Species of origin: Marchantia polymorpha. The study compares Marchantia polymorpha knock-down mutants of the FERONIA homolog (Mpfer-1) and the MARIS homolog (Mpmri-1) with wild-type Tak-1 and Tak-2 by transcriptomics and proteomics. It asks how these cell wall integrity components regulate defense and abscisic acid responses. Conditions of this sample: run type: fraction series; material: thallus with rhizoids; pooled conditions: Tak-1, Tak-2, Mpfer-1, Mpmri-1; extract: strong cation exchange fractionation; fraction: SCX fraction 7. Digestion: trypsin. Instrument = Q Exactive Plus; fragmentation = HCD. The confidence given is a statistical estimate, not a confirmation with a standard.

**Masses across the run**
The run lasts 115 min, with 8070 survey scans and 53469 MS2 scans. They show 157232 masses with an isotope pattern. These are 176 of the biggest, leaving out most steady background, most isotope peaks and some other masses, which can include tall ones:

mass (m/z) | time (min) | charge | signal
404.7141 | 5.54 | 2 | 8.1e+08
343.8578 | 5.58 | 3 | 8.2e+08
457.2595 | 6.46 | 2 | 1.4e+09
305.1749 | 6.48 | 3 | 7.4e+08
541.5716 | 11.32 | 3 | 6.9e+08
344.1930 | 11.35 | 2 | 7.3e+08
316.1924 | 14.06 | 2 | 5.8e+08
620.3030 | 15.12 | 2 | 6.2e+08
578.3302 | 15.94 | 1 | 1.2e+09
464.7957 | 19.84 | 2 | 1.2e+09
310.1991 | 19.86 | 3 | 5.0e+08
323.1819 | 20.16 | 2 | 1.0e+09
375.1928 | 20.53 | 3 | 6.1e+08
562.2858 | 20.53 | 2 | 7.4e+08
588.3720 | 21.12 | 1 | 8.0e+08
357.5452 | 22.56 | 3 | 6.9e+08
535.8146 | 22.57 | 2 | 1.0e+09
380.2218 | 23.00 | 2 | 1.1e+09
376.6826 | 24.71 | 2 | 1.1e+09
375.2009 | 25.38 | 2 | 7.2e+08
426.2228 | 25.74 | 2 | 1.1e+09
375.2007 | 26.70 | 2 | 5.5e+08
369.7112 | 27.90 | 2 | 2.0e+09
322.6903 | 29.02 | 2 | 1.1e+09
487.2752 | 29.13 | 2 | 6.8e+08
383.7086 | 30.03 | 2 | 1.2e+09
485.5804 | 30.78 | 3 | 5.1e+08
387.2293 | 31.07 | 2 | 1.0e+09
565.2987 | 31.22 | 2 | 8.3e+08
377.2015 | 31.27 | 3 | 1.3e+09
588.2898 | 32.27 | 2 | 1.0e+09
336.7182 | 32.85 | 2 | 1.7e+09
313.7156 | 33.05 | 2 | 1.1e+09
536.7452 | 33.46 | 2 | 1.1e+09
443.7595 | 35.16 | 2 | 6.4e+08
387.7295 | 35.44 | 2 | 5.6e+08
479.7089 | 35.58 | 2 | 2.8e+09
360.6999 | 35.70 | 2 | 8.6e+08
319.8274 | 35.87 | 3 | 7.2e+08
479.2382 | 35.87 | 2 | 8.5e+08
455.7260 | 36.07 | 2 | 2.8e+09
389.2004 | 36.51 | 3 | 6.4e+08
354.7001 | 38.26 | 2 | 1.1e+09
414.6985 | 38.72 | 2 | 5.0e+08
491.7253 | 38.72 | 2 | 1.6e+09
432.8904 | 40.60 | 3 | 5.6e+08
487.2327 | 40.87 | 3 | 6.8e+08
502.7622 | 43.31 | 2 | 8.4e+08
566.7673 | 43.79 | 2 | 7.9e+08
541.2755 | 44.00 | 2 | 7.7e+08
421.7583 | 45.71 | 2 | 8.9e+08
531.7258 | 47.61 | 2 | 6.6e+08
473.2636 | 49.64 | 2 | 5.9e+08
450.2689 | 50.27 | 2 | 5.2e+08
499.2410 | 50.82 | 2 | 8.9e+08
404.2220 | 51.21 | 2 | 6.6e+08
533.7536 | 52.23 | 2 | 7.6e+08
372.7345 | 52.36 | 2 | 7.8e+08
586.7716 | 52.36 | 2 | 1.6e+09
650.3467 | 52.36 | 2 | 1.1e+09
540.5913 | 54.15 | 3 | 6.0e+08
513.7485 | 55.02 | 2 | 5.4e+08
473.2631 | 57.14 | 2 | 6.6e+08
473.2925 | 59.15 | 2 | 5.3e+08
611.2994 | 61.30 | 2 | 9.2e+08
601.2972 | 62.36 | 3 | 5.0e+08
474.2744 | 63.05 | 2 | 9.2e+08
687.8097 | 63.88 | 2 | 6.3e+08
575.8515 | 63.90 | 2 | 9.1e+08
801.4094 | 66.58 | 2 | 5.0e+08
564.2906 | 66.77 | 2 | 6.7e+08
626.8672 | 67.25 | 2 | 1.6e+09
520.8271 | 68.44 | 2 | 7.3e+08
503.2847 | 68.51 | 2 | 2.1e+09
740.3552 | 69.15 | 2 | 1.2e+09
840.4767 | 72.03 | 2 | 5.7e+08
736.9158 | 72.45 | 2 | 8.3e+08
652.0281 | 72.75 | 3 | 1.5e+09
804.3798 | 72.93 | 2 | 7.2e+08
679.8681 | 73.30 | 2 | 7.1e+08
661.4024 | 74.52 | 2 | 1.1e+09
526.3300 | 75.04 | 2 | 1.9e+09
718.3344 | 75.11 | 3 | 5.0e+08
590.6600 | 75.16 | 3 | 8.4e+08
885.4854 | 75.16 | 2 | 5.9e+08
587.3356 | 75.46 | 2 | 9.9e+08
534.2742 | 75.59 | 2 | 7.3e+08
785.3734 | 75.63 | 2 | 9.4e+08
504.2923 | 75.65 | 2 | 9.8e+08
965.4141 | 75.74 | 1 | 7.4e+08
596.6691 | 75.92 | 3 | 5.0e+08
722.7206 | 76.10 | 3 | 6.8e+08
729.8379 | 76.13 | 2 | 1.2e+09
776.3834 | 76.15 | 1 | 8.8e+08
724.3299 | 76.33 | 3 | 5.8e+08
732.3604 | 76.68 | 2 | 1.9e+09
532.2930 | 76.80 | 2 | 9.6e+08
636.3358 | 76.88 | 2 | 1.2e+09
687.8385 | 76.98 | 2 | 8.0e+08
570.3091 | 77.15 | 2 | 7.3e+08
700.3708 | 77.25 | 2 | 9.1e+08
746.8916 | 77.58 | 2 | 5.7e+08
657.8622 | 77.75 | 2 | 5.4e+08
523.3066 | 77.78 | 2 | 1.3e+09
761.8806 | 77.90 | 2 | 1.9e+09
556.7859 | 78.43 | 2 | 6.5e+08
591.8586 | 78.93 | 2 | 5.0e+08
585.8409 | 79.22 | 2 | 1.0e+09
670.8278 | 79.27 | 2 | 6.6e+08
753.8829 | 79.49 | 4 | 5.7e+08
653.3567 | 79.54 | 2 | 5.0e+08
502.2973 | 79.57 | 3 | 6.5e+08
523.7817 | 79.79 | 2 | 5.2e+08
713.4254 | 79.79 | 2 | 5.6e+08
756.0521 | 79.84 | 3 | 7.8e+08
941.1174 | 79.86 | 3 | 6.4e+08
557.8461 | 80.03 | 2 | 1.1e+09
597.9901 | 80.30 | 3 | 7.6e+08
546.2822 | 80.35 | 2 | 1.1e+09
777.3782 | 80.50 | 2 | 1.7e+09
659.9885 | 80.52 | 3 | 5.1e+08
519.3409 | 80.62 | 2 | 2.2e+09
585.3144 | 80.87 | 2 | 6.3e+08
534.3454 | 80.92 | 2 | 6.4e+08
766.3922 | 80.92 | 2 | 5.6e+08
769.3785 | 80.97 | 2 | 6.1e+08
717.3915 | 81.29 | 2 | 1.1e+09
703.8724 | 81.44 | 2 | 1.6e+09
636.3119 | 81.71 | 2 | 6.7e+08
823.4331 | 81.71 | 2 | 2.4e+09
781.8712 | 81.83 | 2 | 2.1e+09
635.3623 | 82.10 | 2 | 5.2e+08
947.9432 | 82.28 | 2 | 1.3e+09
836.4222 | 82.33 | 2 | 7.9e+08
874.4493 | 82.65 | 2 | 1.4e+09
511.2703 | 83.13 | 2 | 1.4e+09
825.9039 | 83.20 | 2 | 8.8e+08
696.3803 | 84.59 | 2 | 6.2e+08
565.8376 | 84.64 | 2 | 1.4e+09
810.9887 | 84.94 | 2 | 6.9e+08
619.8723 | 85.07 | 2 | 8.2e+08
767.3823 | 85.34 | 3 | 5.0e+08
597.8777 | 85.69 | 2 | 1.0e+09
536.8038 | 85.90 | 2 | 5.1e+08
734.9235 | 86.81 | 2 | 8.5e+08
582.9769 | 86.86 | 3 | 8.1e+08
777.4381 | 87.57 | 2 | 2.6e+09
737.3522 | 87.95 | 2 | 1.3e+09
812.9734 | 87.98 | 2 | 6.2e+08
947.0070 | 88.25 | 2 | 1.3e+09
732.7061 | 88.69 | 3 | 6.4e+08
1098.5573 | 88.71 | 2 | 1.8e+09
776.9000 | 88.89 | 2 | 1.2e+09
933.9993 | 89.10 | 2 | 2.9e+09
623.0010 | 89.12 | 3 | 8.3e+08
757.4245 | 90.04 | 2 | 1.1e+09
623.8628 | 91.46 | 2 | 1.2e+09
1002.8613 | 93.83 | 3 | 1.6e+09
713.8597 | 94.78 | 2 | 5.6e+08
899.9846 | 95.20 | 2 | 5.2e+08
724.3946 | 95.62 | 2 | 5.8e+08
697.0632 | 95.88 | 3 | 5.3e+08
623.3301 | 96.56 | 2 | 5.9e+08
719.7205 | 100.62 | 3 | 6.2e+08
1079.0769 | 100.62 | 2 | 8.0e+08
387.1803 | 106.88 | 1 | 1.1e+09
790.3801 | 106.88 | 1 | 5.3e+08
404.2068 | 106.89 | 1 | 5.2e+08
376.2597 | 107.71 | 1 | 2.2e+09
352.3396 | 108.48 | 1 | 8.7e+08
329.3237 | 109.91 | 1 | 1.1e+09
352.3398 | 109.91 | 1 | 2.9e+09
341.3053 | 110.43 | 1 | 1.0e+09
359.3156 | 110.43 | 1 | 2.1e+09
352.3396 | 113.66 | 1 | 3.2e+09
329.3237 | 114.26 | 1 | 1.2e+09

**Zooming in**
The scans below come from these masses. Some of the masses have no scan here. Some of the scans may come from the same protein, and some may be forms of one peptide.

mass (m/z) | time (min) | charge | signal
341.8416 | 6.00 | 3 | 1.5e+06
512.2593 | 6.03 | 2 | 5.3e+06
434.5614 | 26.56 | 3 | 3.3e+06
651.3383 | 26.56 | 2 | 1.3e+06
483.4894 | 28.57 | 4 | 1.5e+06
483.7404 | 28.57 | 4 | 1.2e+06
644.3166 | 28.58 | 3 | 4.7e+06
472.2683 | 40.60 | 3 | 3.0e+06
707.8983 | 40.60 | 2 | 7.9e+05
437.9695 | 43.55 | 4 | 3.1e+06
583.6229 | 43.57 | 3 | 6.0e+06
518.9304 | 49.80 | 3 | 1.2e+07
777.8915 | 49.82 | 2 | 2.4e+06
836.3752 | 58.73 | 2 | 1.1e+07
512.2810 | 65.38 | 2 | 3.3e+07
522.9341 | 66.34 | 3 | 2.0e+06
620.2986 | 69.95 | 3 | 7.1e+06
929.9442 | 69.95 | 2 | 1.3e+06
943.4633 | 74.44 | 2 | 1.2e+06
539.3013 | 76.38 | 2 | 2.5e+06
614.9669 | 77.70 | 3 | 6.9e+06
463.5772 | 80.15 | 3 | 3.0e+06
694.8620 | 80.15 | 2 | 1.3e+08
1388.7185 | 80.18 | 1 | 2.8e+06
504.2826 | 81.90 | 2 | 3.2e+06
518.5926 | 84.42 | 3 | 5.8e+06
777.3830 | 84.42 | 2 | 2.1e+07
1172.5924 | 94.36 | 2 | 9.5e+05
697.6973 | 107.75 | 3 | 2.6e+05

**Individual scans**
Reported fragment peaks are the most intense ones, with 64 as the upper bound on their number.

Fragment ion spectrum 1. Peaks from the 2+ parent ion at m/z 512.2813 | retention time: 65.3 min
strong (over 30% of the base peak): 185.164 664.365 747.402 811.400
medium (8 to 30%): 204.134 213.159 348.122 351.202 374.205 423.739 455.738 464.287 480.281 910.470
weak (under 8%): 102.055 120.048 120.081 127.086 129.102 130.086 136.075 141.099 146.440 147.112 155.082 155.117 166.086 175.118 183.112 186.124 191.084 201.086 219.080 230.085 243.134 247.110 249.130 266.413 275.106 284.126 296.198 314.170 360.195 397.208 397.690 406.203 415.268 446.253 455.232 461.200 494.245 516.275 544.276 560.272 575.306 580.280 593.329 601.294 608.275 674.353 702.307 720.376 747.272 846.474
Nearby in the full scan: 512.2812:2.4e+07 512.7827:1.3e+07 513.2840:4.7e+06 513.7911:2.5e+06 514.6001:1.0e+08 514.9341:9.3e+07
Assigned peaks:
147.11: y1+
204.13: y2+
351.20: y3+
464.29: y4+
593.33: y5+
664.37: y6+
811.40: y7+
406.20: y7++
910.47: y8+
455.74: y8++
213.16: b2+
360.20: b3+
560.27: b5+
129.10: y1-H2O+
130.09: y1-NH3+
186.12: y2-H2O+
747.40: y7-CH4SO+
374.21: y7-CH4SO++
397.69: y7-NH3++
846.47: y8-CH4SO+
423.74: y8-CH4SO++
296.20: b3-CH4SO+
185.16: a2+
480.28: prec-CH4SO++
191.08: internal M[Oxidation]A-CO
201.09: internal AE
219.08: internal M[Oxidation]A
243.13: internal EL
247.11: internal VM[Oxidation]
314.17: internal AEL
348.12: internal M[Oxidation]AE
102.06: Imm-E
120.08: Imm-F
What it could be:
* LVM[Oxidation]AELFGK: 0.99
Source protein: Pyruvate dehydrogenase E1 component subunit alpha (AXG93_1052s1020, A0A176VU04)

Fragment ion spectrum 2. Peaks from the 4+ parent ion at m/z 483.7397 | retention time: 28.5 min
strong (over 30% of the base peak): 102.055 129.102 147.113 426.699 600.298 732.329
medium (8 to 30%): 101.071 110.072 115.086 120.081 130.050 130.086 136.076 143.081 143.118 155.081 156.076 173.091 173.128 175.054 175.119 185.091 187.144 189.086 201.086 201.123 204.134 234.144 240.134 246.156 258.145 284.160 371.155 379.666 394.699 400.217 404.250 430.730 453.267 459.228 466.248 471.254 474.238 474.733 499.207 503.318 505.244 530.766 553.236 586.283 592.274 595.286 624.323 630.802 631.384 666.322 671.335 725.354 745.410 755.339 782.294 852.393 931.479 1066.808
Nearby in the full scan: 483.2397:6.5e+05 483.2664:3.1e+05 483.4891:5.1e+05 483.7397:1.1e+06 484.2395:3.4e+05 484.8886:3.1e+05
Assigned peaks:
147.11: y1+
404.25: y3+
503.32: y4+
631.38: y6+
745.41: y7+
430.73: y8++
931.48: y9+
466.25: y9++
530.77: y10++
595.29: y11++
630.80: y12++
666.32: y13++
400.22: b4+
471.25: b5+
600.30: b6+
671.34: b7+
129.10: y1-H2O+
130.09: y1-NH3+
258.15: y2-H2O+
586.28: y11-H2O++
725.35: b8-NH3+
755.34: b16-H2O++
102.06: Imm-E
What it could be:
* KAEAAEAAEEADNGAVKEK as its M+1 isotope: 0.99
Source protein: Nop domain-containing protein (AXG93_3105s1200, A0A176WKQ4)

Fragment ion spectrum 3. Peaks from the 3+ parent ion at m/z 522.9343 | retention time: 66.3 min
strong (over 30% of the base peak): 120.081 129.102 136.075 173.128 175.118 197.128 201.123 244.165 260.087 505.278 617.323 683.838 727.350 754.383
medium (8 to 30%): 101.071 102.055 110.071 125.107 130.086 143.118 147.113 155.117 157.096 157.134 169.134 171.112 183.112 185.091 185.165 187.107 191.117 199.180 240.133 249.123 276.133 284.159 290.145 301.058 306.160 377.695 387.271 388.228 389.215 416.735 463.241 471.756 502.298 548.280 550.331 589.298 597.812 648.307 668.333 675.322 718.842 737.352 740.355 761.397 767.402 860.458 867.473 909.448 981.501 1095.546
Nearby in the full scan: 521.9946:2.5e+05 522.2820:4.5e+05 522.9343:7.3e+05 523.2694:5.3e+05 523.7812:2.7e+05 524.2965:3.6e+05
Assigned peaks:
175.12: y1+
290.15: y2+
389.22: y3+
502.30: y4+
617.32: y5+
754.38: y6+
377.70: y6++
867.47: y7+
981.50: y8+
1095.55: y9+
548.28: y9++
597.81: y10++
683.84: y12++
727.35: y13++
201.12: b2+
737.35: y6-NH3+
589.30: y10-NH3++
675.32: y12-NH3++
718.84: y13-NH3++
183.11: b2-H2O+
240.13: b3-H2O+
173.13: a2+
260.09: internal SGD
110.07: Imm-H
What it could be:
* LSGDVNNLHDLVDR: 0.99
Source protein: Disease resistance R13L4/SHOC-2-like LRR domain-containing protein (Mp_4g22040, A0AAF6BCH5)

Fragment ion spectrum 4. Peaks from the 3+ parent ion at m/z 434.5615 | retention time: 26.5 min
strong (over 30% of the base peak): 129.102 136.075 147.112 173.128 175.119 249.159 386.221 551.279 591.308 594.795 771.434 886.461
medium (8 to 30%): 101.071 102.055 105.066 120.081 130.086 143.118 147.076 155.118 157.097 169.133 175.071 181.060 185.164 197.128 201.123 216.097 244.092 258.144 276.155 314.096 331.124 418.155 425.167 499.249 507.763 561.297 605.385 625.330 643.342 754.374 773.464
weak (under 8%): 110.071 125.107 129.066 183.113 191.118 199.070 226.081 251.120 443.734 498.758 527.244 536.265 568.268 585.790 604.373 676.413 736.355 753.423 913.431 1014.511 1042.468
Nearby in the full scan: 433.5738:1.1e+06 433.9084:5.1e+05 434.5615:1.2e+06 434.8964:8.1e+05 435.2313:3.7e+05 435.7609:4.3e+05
Assigned peaks:
147.11: y1+
276.16: y2+
561.30: y4+
771.43: y6+
386.22: y6++
886.46: y7+
443.73: y7++
1014.51: y8+
507.76: y8++
551.28: y9++
594.80: y10++
201.12: b2+
129.10: y1-H2O+
130.09: y1-NH3+
258.14: y2-H2O+
753.42: y6-H2O+
498.76: y8-H2O++
499.25: y8-NH3++
585.79: y10-H2O++
183.11: b2-H2O+
173.13: a2+
147.08: internal SS-CO
175.07: internal SS
216.10: internal SQ
244.09: internal QD
331.12: internal SQD
418.16: internal SSQD
625.33: internal PIREE
101.07: Imm-Q
102.06: Imm-E
What it could be:
* LSSQDPIREEK: 0.99
Source protein: a variant or close relative of Carbohydrate binding module family 25 domain-containing protein (AXG93_1712s1580, A0A176VYV4)

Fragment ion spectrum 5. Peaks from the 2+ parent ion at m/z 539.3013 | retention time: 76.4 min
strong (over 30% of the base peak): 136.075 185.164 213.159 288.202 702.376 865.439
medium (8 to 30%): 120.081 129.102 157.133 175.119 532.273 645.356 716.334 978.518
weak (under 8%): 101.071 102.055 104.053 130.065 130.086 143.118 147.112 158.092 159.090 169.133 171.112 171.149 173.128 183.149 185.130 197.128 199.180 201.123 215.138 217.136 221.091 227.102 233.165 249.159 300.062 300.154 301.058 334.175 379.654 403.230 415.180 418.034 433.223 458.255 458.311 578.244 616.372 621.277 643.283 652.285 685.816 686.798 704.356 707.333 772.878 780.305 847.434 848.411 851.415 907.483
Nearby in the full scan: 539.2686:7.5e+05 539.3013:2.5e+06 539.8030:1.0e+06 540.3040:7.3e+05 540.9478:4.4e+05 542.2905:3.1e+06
Assigned peaks:
175.12: y1+
288.20: y2+
403.23: y3+
532.27: y4+
645.36: y5+
702.38: y6+
865.44: y7+
433.22: y7++
978.52: y8+
213.16: b2+
158.09: y1-NH3+
847.43: y7-H2O+
848.41: y7-NH3+
185.16: a2+
143.12: internal GL-CO
171.11: internal GL
221.09: internal YG
300.15: internal GLE
334.18: internal LYG
415.18: internal GLED
102.06: Imm-E
136.08: Imm-Y
What it could be:
* VLYGLEDLR: 0.75
* VLYGLEDIR: 0.10
* VIYGLEDLR: 0.10
Source protein: a variant or close relative of Disease resistance R13L4/SHOC-2-like LRR domain-containing protein (Mp_4g22040, A0AAF6BCH5)

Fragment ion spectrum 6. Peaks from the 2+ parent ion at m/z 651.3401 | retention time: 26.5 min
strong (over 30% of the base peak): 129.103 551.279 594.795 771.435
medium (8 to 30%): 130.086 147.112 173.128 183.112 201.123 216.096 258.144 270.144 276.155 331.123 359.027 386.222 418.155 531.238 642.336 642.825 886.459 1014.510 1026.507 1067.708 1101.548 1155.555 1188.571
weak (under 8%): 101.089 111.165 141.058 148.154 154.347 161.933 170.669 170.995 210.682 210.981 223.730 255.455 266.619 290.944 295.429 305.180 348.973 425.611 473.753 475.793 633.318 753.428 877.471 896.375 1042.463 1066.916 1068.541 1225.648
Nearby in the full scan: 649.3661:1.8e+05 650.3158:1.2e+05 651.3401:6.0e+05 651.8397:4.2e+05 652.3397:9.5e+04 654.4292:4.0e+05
The same neutral mass as scan 4, at another charge and at about the same time. Shared peaks include that scan's y1+, y2+, y6+, y6++, y7+, y8+, y9++ and y10++.
Assigned peaks:
147.11: y1+
276.16: y2+
771.44: y6+
386.22: y6++
886.46: y7+
1014.51: y8+
1101.55: y9+
551.28: y9++
1188.57: y10+
594.80: y10++
201.12: b2+
531.24: b5+
1026.51: b9+
1155.56: b10+
129.10: y1-H2O+
130.09: y1-NH3+
258.14: y2-H2O+
753.43: y6-H2O+
183.11: b2-H2O+
270.14: b3-H2O+
173.13: a2+
642.34: prec-H2O++
642.83: prec-NH3++
216.10: internal SQ
331.12: internal SQD
418.16: internal SSQD
What it could be:
* LSSQDPIREEK: 0.99
Source protein: a variant or close relative of Carbohydrate binding module family 25 domain-containing protein (AXG93_1712s1580, A0A176VYV4)

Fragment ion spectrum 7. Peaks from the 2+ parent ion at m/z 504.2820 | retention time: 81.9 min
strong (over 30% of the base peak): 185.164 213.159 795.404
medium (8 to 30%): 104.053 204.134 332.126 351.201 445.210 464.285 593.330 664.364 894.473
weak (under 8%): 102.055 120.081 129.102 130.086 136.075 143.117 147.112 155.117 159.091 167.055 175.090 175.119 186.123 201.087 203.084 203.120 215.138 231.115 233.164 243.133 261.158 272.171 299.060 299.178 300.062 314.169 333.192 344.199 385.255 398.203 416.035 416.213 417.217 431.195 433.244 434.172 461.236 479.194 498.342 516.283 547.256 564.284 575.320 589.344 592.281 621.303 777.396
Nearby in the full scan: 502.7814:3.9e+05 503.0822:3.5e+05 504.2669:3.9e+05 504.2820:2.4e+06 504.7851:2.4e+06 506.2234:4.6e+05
Compared with scan 1, the neutral mass is about 16.00 Da lighter. Recurring here: scan 1's b2+, y1+, y2+, y3+, y4+, y5+ and y6+. Moved by the same mass, divided by the ion's charge: that scan's b3+ to 344.20, y7+ to 795.40, y7++ to 398.20, y8+ to 894.47.
Assigned peaks:
147.11: y1+
204.13: y2+
351.20: y3+
464.29: y4+
593.33: y5+
664.36: y6+
795.40: y7+
398.20: y7++
894.47: y8+
213.16: b2+
344.20: b3+
129.10: y1-H2O+
130.09: y1-NH3+
186.12: y2-H2O+
333.19: y3-H2O+
575.32: y5-H2O+
777.40: y7-H2O+
185.16: a2+
175.09: internal MA-CO
201.09: internal AE
203.08: internal MA
203.12: internal VM-CO
215.14: internal EL-CO
231.12: internal VM
233.16: internal LF-CO
243.13: internal EL
261.16: internal LF
314.17: internal AEL
332.13: internal MAE
431.20: internal VMAE
445.21: internal MAEL
461.24: internal AELF
102.06: Imm-E
104.05: Imm-M
120.08: Imm-F
What it could be:
* LVMAELFGK: 0.99
Source protein: Pyruvate dehydrogenase E1 component subunit alpha (AXG93_1052s1020, A0A176VU04)

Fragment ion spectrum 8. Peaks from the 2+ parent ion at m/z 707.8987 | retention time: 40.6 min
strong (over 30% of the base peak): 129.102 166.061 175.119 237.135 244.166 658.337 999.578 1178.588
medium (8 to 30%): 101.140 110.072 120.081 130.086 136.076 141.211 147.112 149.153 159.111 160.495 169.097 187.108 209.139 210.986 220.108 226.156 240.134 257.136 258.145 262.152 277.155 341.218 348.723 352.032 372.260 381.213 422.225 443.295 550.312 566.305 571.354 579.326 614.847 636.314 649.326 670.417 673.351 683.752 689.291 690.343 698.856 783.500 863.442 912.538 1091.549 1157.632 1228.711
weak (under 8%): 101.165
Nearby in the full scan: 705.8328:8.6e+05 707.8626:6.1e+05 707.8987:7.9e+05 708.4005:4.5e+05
Assigned peaks:
147.11: y1+
244.17: y2+
372.26: y3+
443.30: y4+
571.35: y5+
670.42: y6+
783.50: y7+
912.54: y8+
999.58: y9+
1157.63: y11+
579.33: y11++
1228.71: y12+
614.85: y12++
187.11: b2+
258.15: b3+
129.10: y1-H2O+
130.09: y1-NH3+
226.16: y2-H2O+
169.10: b2-H2O+
240.13: b3-H2O+
159.11: a2+
341.22: internal LVQ
What it could be:
* VSASASELVQAKPK: 0.99
Source protein: Pyruvate dehydrogenase E1 component subunit alpha (AXG93_1052s1020, A0A176VU04)
Another precursor seems to contribute: VHSDINIVDTSSK, 2+, precursor 707.86. Ions: b2+ 237.14, y4+ 422.23, y6+ 636.31, y8+ 863.44, y10+ 1091.55, y11+ 1178.59

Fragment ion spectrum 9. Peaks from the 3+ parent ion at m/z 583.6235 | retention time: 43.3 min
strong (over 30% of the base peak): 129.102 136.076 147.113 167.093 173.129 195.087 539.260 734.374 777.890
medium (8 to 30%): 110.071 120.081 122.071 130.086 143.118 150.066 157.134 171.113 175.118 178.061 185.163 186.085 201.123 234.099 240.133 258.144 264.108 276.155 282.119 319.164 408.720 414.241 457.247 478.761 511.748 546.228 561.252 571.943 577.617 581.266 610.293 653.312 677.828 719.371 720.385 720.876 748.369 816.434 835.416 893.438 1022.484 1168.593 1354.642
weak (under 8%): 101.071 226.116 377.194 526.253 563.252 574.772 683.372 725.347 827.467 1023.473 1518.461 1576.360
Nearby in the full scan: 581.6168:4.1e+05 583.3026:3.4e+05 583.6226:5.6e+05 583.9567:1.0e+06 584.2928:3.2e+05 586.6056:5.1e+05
Assigned peaks:
147.11: y1+
276.16: y2+
827.47: y7+
414.24: y7++
478.76: y8++
1168.59: y10+
1354.64: y12+
677.83: y12++
734.37: y13++
777.89: y14++
195.09: b2+
282.12: b3+
581.27: b6+
653.31: b12++
129.10: y1-H2O+
130.09: y1-NH3+
258.14: y2-H2O+
264.11: b3-H2O+
377.19: b4-H2O+
563.25: b6-H2O+
167.09: a2+
577.62: prec-H2O+++
173.13: internal SL-CO
201.12: internal SL
110.07: Imm-H
What it could be:
* GHSLADPDELRNPAEK: 0.99
Source protein: Pyruvate dehydrogenase E1 component subunit alpha (AXG93_1052s1020, A0A176VU04)

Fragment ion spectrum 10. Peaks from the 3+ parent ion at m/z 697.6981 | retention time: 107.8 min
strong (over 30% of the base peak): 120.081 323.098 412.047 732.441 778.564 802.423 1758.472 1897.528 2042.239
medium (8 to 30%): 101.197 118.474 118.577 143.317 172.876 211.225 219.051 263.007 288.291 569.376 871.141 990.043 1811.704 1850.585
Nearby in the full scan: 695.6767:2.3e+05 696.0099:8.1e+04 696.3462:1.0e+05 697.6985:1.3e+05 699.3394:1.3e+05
Assigned peaks: no assignments
What it could be: unidentified

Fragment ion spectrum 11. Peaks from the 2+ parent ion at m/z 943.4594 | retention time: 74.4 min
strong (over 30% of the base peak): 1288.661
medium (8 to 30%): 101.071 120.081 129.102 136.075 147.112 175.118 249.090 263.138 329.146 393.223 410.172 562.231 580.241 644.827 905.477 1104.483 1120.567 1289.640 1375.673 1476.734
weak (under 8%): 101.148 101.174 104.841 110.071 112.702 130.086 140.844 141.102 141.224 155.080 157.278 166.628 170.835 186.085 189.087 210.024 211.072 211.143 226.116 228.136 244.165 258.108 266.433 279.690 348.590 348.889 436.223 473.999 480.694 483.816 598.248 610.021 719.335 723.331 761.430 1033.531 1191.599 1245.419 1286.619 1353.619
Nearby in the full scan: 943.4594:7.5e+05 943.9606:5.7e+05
Assigned peaks:
175.12: y1+
393.22: y3+
761.43: y7+
905.48: y9+
1033.53: y10+
1120.57: y11+
1191.60: y12+
1288.66: y13+
644.83: y13++
1375.67: y14+
1476.73: y15+
263.14: b2+
410.17: b3+
598.25: b5+
580.24: b5-H2O+
186.09: internal QG
189.09: internal TS
211.14: internal PL
249.09: internal M[Oxidation]T
101.07: Imm-Q
120.08: Imm-F
136.08: Imm-Y
What it could be:
* YVM[Oxidation]TSPASQGSSPLAAFR: 0.99
Source protein: Carbohydrate binding module family 25 domain-containing protein (AXG93_1712s1580, A0A176VYV4)

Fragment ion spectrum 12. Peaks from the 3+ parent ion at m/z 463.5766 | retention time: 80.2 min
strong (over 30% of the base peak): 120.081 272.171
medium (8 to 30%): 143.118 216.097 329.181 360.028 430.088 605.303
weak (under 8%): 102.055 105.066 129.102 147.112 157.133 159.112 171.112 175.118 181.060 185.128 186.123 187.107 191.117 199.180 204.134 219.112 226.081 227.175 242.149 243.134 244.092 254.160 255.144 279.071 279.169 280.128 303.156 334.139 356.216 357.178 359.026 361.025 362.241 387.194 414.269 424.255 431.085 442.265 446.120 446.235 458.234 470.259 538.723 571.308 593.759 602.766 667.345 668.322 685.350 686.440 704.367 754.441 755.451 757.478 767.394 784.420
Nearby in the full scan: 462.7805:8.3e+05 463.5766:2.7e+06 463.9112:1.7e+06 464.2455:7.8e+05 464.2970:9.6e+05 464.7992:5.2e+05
Assigned peaks:
175.12: y1+
272.17: y2+
387.19: y3+
458.23: y4+
605.30: y5+
303.16: y5++
704.37: y6+
216.10: b2+
329.18: b3+
442.27: b4+
571.31: b5+
685.35: b6+
784.42: b7+
254.16: y2-H2O+
255.14: y2-NH3+
424.26: b4-H2O+
667.35: b6-H2O+
668.32: b6-NH3+
767.39: b7-NH3+
414.27: a4+
191.12: internal FA-CO
199.18: internal LL-CO
219.11: internal FA
226.08: internal EN-H2O
227.18: internal LL
242.15: internal QL
243.13: internal LE
244.09: internal EN
334.14: internal FAD
356.22: internal LLE
357.18: internal LEN
470.26: internal LLEN
102.06: Imm-E
120.08: Imm-F
What it could be:
* SQLLENVFADPR: 0.99
Source protein: Pyruvate dehydrogenase E1 component subunit alpha (AXG93_1052s1020, A0A176VU04)

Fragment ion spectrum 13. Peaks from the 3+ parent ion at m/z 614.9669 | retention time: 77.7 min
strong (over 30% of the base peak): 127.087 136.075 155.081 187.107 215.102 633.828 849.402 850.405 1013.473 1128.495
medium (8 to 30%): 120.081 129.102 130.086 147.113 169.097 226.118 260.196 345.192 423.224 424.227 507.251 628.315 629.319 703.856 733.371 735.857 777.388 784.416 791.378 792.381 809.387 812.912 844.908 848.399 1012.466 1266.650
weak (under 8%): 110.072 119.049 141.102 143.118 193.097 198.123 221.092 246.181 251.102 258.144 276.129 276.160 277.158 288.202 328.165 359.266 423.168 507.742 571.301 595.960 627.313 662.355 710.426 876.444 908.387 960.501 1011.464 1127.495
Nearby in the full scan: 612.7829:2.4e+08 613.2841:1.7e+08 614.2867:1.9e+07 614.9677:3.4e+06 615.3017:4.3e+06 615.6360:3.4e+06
Assigned peaks:
147.11: y1+
260.20: y2+
359.27: y3+
662.36: y6+
876.44: y8+
1266.65: y12+
633.83: y12++
735.86: y14++
809.39: y15++
844.91: y16++
595.96: y17+++
155.08: b2+
226.12: b3+
129.10: y1-H2O+
130.09: y1-NH3+
703.86: y14-CH4SO++
777.39: y15-CH4SO++
812.91: y16-CH4SO++
127.09: a2+
198.12: a3+
423.17: internal AFGM[Oxidation]
110.07: Imm-H
120.08: Imm-F
What it could be:
* GPAFGM[Oxidation]PGVHVDGMDVLK: 0.99
Source protein: Pyruvate dehydrogenase E1 component subunit alpha (AXG93_1052s1020, A0A176VU04)

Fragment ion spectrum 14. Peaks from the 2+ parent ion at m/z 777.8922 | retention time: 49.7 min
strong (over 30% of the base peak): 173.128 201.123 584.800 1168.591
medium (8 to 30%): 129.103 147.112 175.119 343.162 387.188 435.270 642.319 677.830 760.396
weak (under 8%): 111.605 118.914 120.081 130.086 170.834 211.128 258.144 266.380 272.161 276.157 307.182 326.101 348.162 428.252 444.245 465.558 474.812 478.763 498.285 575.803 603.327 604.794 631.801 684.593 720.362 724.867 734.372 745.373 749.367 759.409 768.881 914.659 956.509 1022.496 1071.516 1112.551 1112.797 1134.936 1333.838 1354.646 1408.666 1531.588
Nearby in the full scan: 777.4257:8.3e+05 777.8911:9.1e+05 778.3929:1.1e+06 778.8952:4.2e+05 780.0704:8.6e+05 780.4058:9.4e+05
Compared with scan 9, this peptide measures about 194.08 Da lighter. Shared peaks include scan 9's y1+, y2+, y8++, y10+, y12+, y12++ and y13++. Shifted by that mass: that scan's b6+ to 387.19 (b4+ here).
Assigned peaks:
147.11: y1+
276.16: y2+
444.25: y4+
956.51: y8+
478.76: y8++
1168.59: y10+
584.80: y10++
642.32: y11++
1354.65: y12+
677.83: y12++
734.37: y13++
201.12: b2+
272.16: b3+
387.19: b4+
604.79: b11++
1408.67: b13+
129.10: y1-H2O+
130.09: y1-NH3+
258.14: y2-H2O+
575.80: y10-H2O++
631.80: b12-NH3++
173.13: a2+
768.88: prec-H2O++
What it could be:
* SLADPDELRNPAEK: 0.99
Source protein: Pyruvate dehydrogenase E1 component subunit alpha (AXG93_1052s1020, A0A176VU04)

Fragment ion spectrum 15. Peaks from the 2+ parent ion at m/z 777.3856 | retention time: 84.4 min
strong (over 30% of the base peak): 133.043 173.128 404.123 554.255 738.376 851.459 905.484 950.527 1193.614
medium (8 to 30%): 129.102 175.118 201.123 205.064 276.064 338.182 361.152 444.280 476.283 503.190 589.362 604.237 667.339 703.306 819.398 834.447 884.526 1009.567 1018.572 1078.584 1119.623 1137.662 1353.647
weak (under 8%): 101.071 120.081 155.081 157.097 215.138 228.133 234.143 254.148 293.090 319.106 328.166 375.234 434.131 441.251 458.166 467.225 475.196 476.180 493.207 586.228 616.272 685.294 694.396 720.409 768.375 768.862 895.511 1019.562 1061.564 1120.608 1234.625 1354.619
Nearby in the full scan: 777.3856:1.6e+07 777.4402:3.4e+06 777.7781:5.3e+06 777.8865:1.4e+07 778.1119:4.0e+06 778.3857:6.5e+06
Assigned peaks:
175.12: y1+
338.18: y2+
467.23: y3+
554.26: y4+
667.34: y5+
738.38: y6+
851.46: y7+
950.53: y8+
1078.58: y9+
1193.61: y10+
1353.65: y11+
201.12: b2+
361.15: b3+
476.18: b4+
604.24: b5+
703.31: b6+
1061.56: y9-NH3+
458.17: b4-H2O+
586.23: b5-H2O+
685.29: b6-H2O+
173.13: a2+
768.38: prec-H2O++
228.13: internal QV
276.06: internal C[Carbamidomethyl]D
404.12: internal C[Carbamidomethyl]DQ
503.19: internal C[Carbamidomethyl]DQV
101.07: Imm-Q
133.04: Imm-C(cam)
What it could be:
* SLC[Carbamidomethyl]DQVIALSEYR: 0.99
Source protein: Nop domain-containing protein (AXG93_3105s1200, A0A176WKQ4)

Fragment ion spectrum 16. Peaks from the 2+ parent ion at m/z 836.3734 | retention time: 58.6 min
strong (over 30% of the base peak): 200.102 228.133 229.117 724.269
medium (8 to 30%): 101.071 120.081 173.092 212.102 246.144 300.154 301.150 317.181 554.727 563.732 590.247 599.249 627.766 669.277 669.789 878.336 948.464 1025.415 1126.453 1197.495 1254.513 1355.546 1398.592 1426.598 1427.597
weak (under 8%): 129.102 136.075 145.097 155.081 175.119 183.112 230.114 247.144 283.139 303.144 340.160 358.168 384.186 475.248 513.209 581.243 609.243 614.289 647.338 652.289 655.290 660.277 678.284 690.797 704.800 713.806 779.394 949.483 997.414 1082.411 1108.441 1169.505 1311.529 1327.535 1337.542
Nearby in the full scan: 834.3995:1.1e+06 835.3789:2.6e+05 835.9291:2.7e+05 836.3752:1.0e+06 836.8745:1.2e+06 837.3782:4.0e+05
Assigned peaks:
246.14: y2+
317.18: y3+
475.25: y5+
647.34: y7+
948.46: y10+
609.24: b4+
724.27: b5+
878.34: b7+
1025.42: b8+
513.21: b8++
1126.45: b9+
563.73: b9++
1197.50: b10+
599.25: b10++
1254.51: b11+
627.77: b11++
1355.55: b12+
678.28: b12++
1426.60: b13+
713.81: b13++
228.13: y2-H2O+
229.12: y2-NH3+
300.15: y3-NH3+
303.14: b2-NH3+
1108.44: b9-H2O+
554.73: b9-H2O++
590.25: b10-H2O++
1337.54: b12-H2O+
669.28: b12-H2O++
704.80: b13-H2O++
581.24: a4+
997.41: a8+
1169.51: a10+
145.10: internal TA-CO
155.08: internal PG
173.09: internal TA
200.10: internal AQ
212.10: internal TAG-H2O
230.11: internal TAG
283.14: internal TAQ-H2O
301.15: internal TAQ
358.17: internal GTAQ
101.07: Imm-Q
120.08: Imm-F
136.08: Imm-Y
1427.60: b13+ isotope
What it could be:
* YRC[Carbamidomethyl]EDPGFTAGTAQV: 0.99
Source protein: Pyruvate dehydrogenase E1 component subunit alpha (AXG93_1052s1020, A0A176VU04)

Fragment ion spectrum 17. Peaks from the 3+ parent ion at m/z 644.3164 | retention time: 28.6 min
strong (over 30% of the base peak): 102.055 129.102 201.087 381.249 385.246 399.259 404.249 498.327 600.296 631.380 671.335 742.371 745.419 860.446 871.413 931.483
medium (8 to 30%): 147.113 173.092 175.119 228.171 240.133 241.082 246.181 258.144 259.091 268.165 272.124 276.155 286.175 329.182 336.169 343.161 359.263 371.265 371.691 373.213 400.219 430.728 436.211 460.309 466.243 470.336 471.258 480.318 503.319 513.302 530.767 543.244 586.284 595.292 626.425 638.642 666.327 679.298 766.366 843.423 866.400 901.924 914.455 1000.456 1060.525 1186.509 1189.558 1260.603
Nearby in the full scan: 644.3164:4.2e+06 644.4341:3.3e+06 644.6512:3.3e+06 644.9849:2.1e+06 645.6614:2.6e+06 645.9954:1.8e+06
Assigned peaks:
147.11: y1+
276.16: y2+
404.25: y3+
503.32: y4+
631.38: y6+
745.42: y7+
373.21: y7++
860.45: y8+
430.73: y8++
931.48: y9+
466.24: y9++
1060.53: y10+
530.77: y10++
1189.56: y11+
595.29: y11++
1260.60: y12+
666.33: y13++
766.37: y15++
866.40: y17++
901.92: y18++
329.18: b3+
400.22: b4+
471.26: b5+
600.30: b6+
671.34: b7+
336.17: b7++
742.37: b8+
371.69: b8++
871.41: b9+
436.21: b9++
1000.46: b10+
1186.51: b12+
679.30: b14++
129.10: y1-H2O+
258.14: y2-H2O+
843.42: y8-NH3+
914.46: y9-NH3+
586.28: y11-H2O++
638.64: prec-NH3+++
173.09: internal AE-CO
201.09: internal AE
228.17: internal VK
241.08: internal EE-H2O
259.09: internal EE
272.12: internal AEA
343.16: internal AEAA
102.06: Imm-E
What it could be:
* KAEAAEAAEEADNGAVKEK: 0.99
Source protein: Nop domain-containing protein (AXG93_3105s1200, A0A176WKQ4)

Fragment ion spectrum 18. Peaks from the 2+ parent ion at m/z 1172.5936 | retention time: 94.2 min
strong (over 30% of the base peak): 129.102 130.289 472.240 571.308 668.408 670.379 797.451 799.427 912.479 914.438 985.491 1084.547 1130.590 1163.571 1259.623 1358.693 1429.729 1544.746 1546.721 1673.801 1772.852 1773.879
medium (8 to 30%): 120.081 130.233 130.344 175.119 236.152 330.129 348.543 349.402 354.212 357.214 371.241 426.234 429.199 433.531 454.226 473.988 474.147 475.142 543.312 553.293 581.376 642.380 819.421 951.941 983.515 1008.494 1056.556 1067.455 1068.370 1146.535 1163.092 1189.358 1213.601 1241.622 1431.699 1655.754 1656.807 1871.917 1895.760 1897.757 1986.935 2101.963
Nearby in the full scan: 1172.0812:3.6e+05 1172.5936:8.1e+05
Assigned peaks:
175.12: y1+
371.24: y3+
581.38: y5+
668.41: y6+
797.45: y7+
912.48: y8+
983.52: y9+
1130.59: y10+
1259.62: y11+
1358.69: y12+
1429.73: y13+
1544.75: y14+
1673.80: y15+
1772.85: y16+
1871.92: y17+
1986.94: y18+
2101.96: y19+
357.21: b3+
472.24: b4+
571.31: b5+
670.38: b6+
799.43: b7+
914.44: b8+
985.49: b9+
1084.55: b10+
1213.60: b11+
1431.70: b13+
1546.72: b14+
354.21: y3-NH3+
1241.62: y11-H2O+
454.23: b4-H2O+
553.29: b5-H2O+
543.31: a5+
642.38: a6+
1056.56: a10+
1163.09: prec-H2O++
1163.57: prec-NH3++
330.13: internal DDV
429.20: internal DDVV
120.08: Imm-F
What it could be:
* KIDDVVEDAVEFADESPLPVR as its M+1 isotope: 0.99
Source protein: Pyruvate dehydrogenase E1 component subunit alpha (AXG93_1052s1020, A0A176VU04)

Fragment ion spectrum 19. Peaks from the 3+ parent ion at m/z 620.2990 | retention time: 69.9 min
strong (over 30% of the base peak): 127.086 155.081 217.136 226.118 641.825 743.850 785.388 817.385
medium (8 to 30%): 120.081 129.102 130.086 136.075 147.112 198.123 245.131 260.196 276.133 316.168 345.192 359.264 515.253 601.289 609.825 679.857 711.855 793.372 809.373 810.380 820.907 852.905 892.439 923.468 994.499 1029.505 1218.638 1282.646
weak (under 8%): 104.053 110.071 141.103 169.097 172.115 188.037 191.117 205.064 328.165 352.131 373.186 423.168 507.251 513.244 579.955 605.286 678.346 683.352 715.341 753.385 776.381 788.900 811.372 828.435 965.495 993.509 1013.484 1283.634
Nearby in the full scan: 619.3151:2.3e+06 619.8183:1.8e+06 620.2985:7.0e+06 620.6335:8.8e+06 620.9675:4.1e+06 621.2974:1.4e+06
Against scan 13, this peptide measures about 16.00 Da heavier. The peaks in common include scan 13's b2+, b3+, y1+, y2+ and y3+. Shifted by that mass, divided by the ion's charge: that scan's y6+ to 678.35, y8+ to 892.44, y12+ to 1282.65, y12++ to 641.83, y14++ to 743.85.
Assigned peaks:
147.11: y1+
260.20: y2+
359.26: y3+
678.35: y6+
793.37: y7+
892.44: y8+
1029.51: y9+
515.25: y9++
1282.65: y12+
641.83: y12++
715.34: y13++
743.85: y14++
817.39: y15++
852.91: y16++
601.29: y17+++
155.08: b2+
226.12: b3+
373.19: b4+
129.10: y1-H2O+
130.09: y1-NH3+
1218.64: y12-CH4SO+
609.83: y12-CH4SO++
711.86: y14-CH4SO++
785.39: y15-CH4SO++
820.91: y16-CH4SO++
513.24: b6-CH4SO+
127.09: a2+
198.12: a3+
345.19: a4+
141.10: internal PA-CO
169.10: internal PA
205.06: internal GM[Oxidation]
276.13: internal AFG
352.13: internal FGM[Oxidation]
423.17: internal AFGM[Oxidation]
104.05: Imm-M
110.07: Imm-H
120.08: Imm-F
What it could be:
* GPAFGM[Oxidation]PGVHVDGM[Oxidation]DVLK: 0.99
Source protein: Pyruvate dehydrogenase E1 component subunit alpha (AXG93_1052s1020, A0A176VU04)

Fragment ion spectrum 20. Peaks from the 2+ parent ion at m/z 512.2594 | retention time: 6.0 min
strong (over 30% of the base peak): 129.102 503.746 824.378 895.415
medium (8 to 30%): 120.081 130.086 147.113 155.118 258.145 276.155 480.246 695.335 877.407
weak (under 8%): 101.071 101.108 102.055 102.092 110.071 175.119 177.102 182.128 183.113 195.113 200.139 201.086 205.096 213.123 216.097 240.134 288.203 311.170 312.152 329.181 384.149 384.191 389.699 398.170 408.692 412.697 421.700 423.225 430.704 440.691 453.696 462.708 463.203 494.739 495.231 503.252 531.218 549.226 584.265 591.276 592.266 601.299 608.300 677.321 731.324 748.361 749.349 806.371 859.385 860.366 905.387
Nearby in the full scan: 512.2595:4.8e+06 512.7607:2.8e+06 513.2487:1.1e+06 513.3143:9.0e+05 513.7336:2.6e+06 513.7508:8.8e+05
Assigned peaks:
147.11: y1+
276.16: y2+
423.23: y3+
480.25: y4+
608.30: y5+
695.34: y6+
824.38: y7+
412.70: y7++
895.42: y8+
200.14: b2+
329.18: b3+
601.30: b6+
748.36: b7+
877.41: b8+
129.10: y1-H2O+
130.09: y1-NH3+
258.15: y2-H2O+
591.28: y5-NH3+
677.32: y6-H2O+
806.37: y7-H2O+
182.13: b2-H2O+
183.11: b2-NH3+
311.17: b3-H2O+
312.15: b3-NH3+
584.27: b6-NH3+
859.39: b8-H2O+
101.11: a1+
503.25: prec-H2O++
503.75: prec-NH3++
177.10: internal GF-CO
201.09: internal AE
205.10: internal GF
216.10: internal SQ
101.07: Imm-Q
102.06: Imm-E
120.08: Imm-F
What it could be:
* KAESQGFEK: 0.99
Source protein: Carbohydrate binding module family 25 domain-containing protein (AXG93_1712s1580, A0A176VYV4)

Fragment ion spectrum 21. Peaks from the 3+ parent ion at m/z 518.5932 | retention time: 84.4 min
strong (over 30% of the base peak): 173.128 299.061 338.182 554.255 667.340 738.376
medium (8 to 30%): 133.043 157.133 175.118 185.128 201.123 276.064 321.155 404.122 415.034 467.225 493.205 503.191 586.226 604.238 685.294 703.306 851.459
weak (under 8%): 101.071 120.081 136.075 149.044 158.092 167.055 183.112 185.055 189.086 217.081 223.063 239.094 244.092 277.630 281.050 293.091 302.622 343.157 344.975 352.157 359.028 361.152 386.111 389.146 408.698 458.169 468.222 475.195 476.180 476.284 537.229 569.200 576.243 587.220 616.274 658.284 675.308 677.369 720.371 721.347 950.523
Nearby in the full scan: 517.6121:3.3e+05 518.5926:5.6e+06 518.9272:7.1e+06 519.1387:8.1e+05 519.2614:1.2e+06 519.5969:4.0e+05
The same neutral mass as scan 15, in a different charge state and at about the same time. Recurring here: that scan's y1+, y2+, y3+, y4+, y5+, y6+, y7+ and y8+.
Assigned peaks:
175.12: y1+
338.18: y2+
467.23: y3+
554.26: y4+
277.63: y4++
667.34: y5+
738.38: y6+
851.46: y7+
950.52: y8+
201.12: b2+
361.15: b3+
476.18: b4+
604.24: b5+
703.31: b6+
158.09: y1-NH3+
321.16: y2-NH3+
537.23: y4-NH3+
720.37: y6-H2O+
721.35: y6-NH3+
183.11: b2-H2O+
458.17: b4-H2O+
586.23: b5-H2O+
685.29: b6-H2O+
173.13: a2+
576.24: a5+
675.31: a6+
157.13: internal IA-CO
185.13: internal IA
189.09: internal SE-CO
217.08: internal SE
244.09: internal DQ
276.06: internal C[Carbamidomethyl]D
389.15: internal LC[Carbamidomethyl]D
404.12: internal C[Carbamidomethyl]DQ
503.19: internal C[Carbamidomethyl]DQV
101.07: Imm-Q
133.04: Imm-C(cam)
136.08: Imm-Y
What it could be:
* SLC[Carbamidomethyl]DQVIALSEYR: 0.99
Source protein: Nop domain-containing protein (AXG93_3105s1200, A0A176WKQ4)

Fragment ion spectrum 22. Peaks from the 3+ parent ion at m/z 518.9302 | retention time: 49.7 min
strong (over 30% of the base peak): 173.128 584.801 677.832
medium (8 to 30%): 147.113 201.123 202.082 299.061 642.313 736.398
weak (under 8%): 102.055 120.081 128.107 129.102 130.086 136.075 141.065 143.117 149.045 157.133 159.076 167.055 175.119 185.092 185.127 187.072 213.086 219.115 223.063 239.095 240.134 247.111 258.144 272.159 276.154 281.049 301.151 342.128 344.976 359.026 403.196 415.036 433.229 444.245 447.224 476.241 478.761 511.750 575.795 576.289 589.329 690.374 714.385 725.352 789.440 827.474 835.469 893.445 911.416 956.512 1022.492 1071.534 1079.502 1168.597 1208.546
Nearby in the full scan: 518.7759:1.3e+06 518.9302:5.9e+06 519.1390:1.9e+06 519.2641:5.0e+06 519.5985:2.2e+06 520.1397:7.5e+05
The same neutral mass as scan 14, in a different charge state and at about the same time. Shared peaks include scan 14's y2+, y4+, y8+, y8++, y10+, y10++, y11++ and y12++.
Assigned peaks:
147.11: y1+
276.15: y2+
444.25: y4+
714.39: y6+
827.47: y7+
956.51: y8+
478.76: y8++
1071.53: y9+
1168.60: y10+
584.80: y10++
642.31: y11++
677.83: y12++
201.12: b2+
272.16: b3+
129.10: y1-H2O+
130.09: y1-NH3+
258.14: y2-H2O+
575.80: y10-H2O++
576.29: y10-NH3++
173.13: a2+
157.13: internal LA-CO
159.08: internal AD-CO
185.09: internal DP-CO
185.13: internal LA
187.07: internal AD
213.09: internal DP
342.13: internal PDE
725.35: internal PDELRN
102.06: Imm-E
What it could be:
* SLADPDELRNPAEK: 0.99
Source protein: Pyruvate dehydrogenase E1 component subunit alpha (AXG93_1052s1020, A0A176VU04)

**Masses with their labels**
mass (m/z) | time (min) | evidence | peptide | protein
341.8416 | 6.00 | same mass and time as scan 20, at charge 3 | KAESQGFEK | Carbohydrate binding module family 25 domain-containing protein (A0A176VYV4)
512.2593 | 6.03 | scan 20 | KAESQGFEK | Carbohydrate binding module family 25 domain-containing protein (A0A176VYV4)
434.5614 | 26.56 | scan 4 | LSSQDPIREEK | a variant or close relative of Carbohydrate binding module family 25 domain-containing protein (A0A176VYV4)
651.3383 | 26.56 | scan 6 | LSSQDPIREEK | a variant or close relative of Carbohydrate binding module family 25 domain-containing protein (A0A176VYV4)
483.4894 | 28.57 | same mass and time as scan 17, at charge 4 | KAEAAEAAEEADNGAVKEK | Nop domain-containing protein (A0A176WKQ4)
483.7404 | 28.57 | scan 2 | KAEAAEAAEEADNGAVKEK as its M+1 isotope | Nop domain-containing protein (A0A176WKQ4)
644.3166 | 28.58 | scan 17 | KAEAAEAAEEADNGAVKEK | Nop domain-containing protein (A0A176WKQ4)
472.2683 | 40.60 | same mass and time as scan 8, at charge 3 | VSASASELVQAKPK | Pyruvate dehydrogenase E1 component subunit alpha (A0A176VU04)
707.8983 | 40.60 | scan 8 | VSASASELVQAKPK | Pyruvate dehydrogenase E1 component subunit alpha (A0A176VU04)
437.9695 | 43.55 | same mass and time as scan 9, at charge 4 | GHSLADPDELRNPAEK | Pyruvate dehydrogenase E1 component subunit alpha (A0A176VU04)
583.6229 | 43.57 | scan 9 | GHSLADPDELRNPAEK | Pyruvate dehydrogenase E1 component subunit alpha (A0A176VU04)
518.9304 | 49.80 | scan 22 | SLADPDELRNPAEK | Pyruvate dehydrogenase E1 component subunit alpha (A0A176VU04)
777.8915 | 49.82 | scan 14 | SLADPDELRNPAEK | Pyruvate dehydrogenase E1 component subunit alpha (A0A176VU04)
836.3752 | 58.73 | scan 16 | YRC[Carbamidomethyl]EDPGFTAGTAQV | Pyruvate dehydrogenase E1 component subunit alpha (A0A176VU04)
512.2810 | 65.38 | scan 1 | LVM[Oxidation]AELFGK | Pyruvate dehydrogenase E1 component subunit alpha (A0A176VU04)
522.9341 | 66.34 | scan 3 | LSGDVNNLHDLVDR | Disease resistance R13L4/SHOC-2-like LRR domain-containing protein (A0AAF6BCH5)
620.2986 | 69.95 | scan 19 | GPAFGM[Oxidation]PGVHVDGM[Oxidation]DVLK | Pyruvate dehydrogenase E1 component subunit alpha (A0A176VU04)
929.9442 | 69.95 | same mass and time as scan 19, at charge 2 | GPAFGM[Oxidation]PGVHVDGM[Oxidation]DVLK | Pyruvate dehydrogenase E1 component subunit alpha (A0A176VU04)
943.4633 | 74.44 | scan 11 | YVM[Oxidation]TSPASQGSSPLAAFR | Carbohydrate binding module family 25 domain-containing protein (A0A176VYV4)
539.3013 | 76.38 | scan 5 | VLYGLEDLR (I or L uncertain) | a variant or close relative of Disease resistance R13L4/SHOC-2-like LRR domain-containing protein (A0AAF6BCH5)
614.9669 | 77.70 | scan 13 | GPAFGM[Oxidation]PGVHVDGMDVLK | Pyruvate dehydrogenase E1 component subunit alpha (A0A176VU04)
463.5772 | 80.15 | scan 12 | SQLLENVFADPR | Pyruvate dehydrogenase E1 component subunit alpha (A0A176VU04)
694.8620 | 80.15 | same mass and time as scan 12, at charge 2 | SQLLENVFADPR | Pyruvate dehydrogenase E1 component subunit alpha (A0A176VU04)
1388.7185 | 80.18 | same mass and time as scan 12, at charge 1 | SQLLENVFADPR | Pyruvate dehydrogenase E1 component subunit alpha (A0A176VU04)
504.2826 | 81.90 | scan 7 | LVMAELFGK | Pyruvate dehydrogenase E1 component subunit alpha (A0A176VU04)
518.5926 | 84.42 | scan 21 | SLC[Carbamidomethyl]DQVIALSEYR | Nop domain-containing protein (A0A176WKQ4)
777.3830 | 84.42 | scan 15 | SLC[Carbamidomethyl]DQVIALSEYR | Nop domain-containing protein (A0A176WKQ4)
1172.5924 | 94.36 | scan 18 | KIDDVVEDAVEFADESPLPVR as its M+1 isotope | Pyruvate dehydrogenase E1 component subunit alpha (A0A176VU04)
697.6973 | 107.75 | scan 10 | unlabelled | -

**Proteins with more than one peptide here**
- Scans 1, 7, 8, 9, 12, 13, 14, 16, 18, 19 and 22: 8 peptides of Pyruvate dehydrogenase E1 component subunit alpha (AXG93_1052s1020, A0A176VU04). These scans cover residues 64-77, 162-170, 284-301, 331-346, 379-411 and 421-435 of its 435 residues.
- Scans 2, 15, 17 and 21: 2 peptides of Nop domain-containing protein (AXG93_3105s1200, A0A176WKQ4). These scans cover residues 352-364 and 606-624 of its 634 residues.
- Scans 3 and 5: 2 peptides of Disease resistance R13L4/SHOC-2-like LRR domain-containing protein (Mp_4g22040, A0AAF6BCH5) or of its close relatives.
- Scans 4, 6, 11 and 20: 3 peptides of Carbohydrate binding module family 25 domain-containing protein (AXG93_1712s1580, A0A176VYV4) or of its close relatives.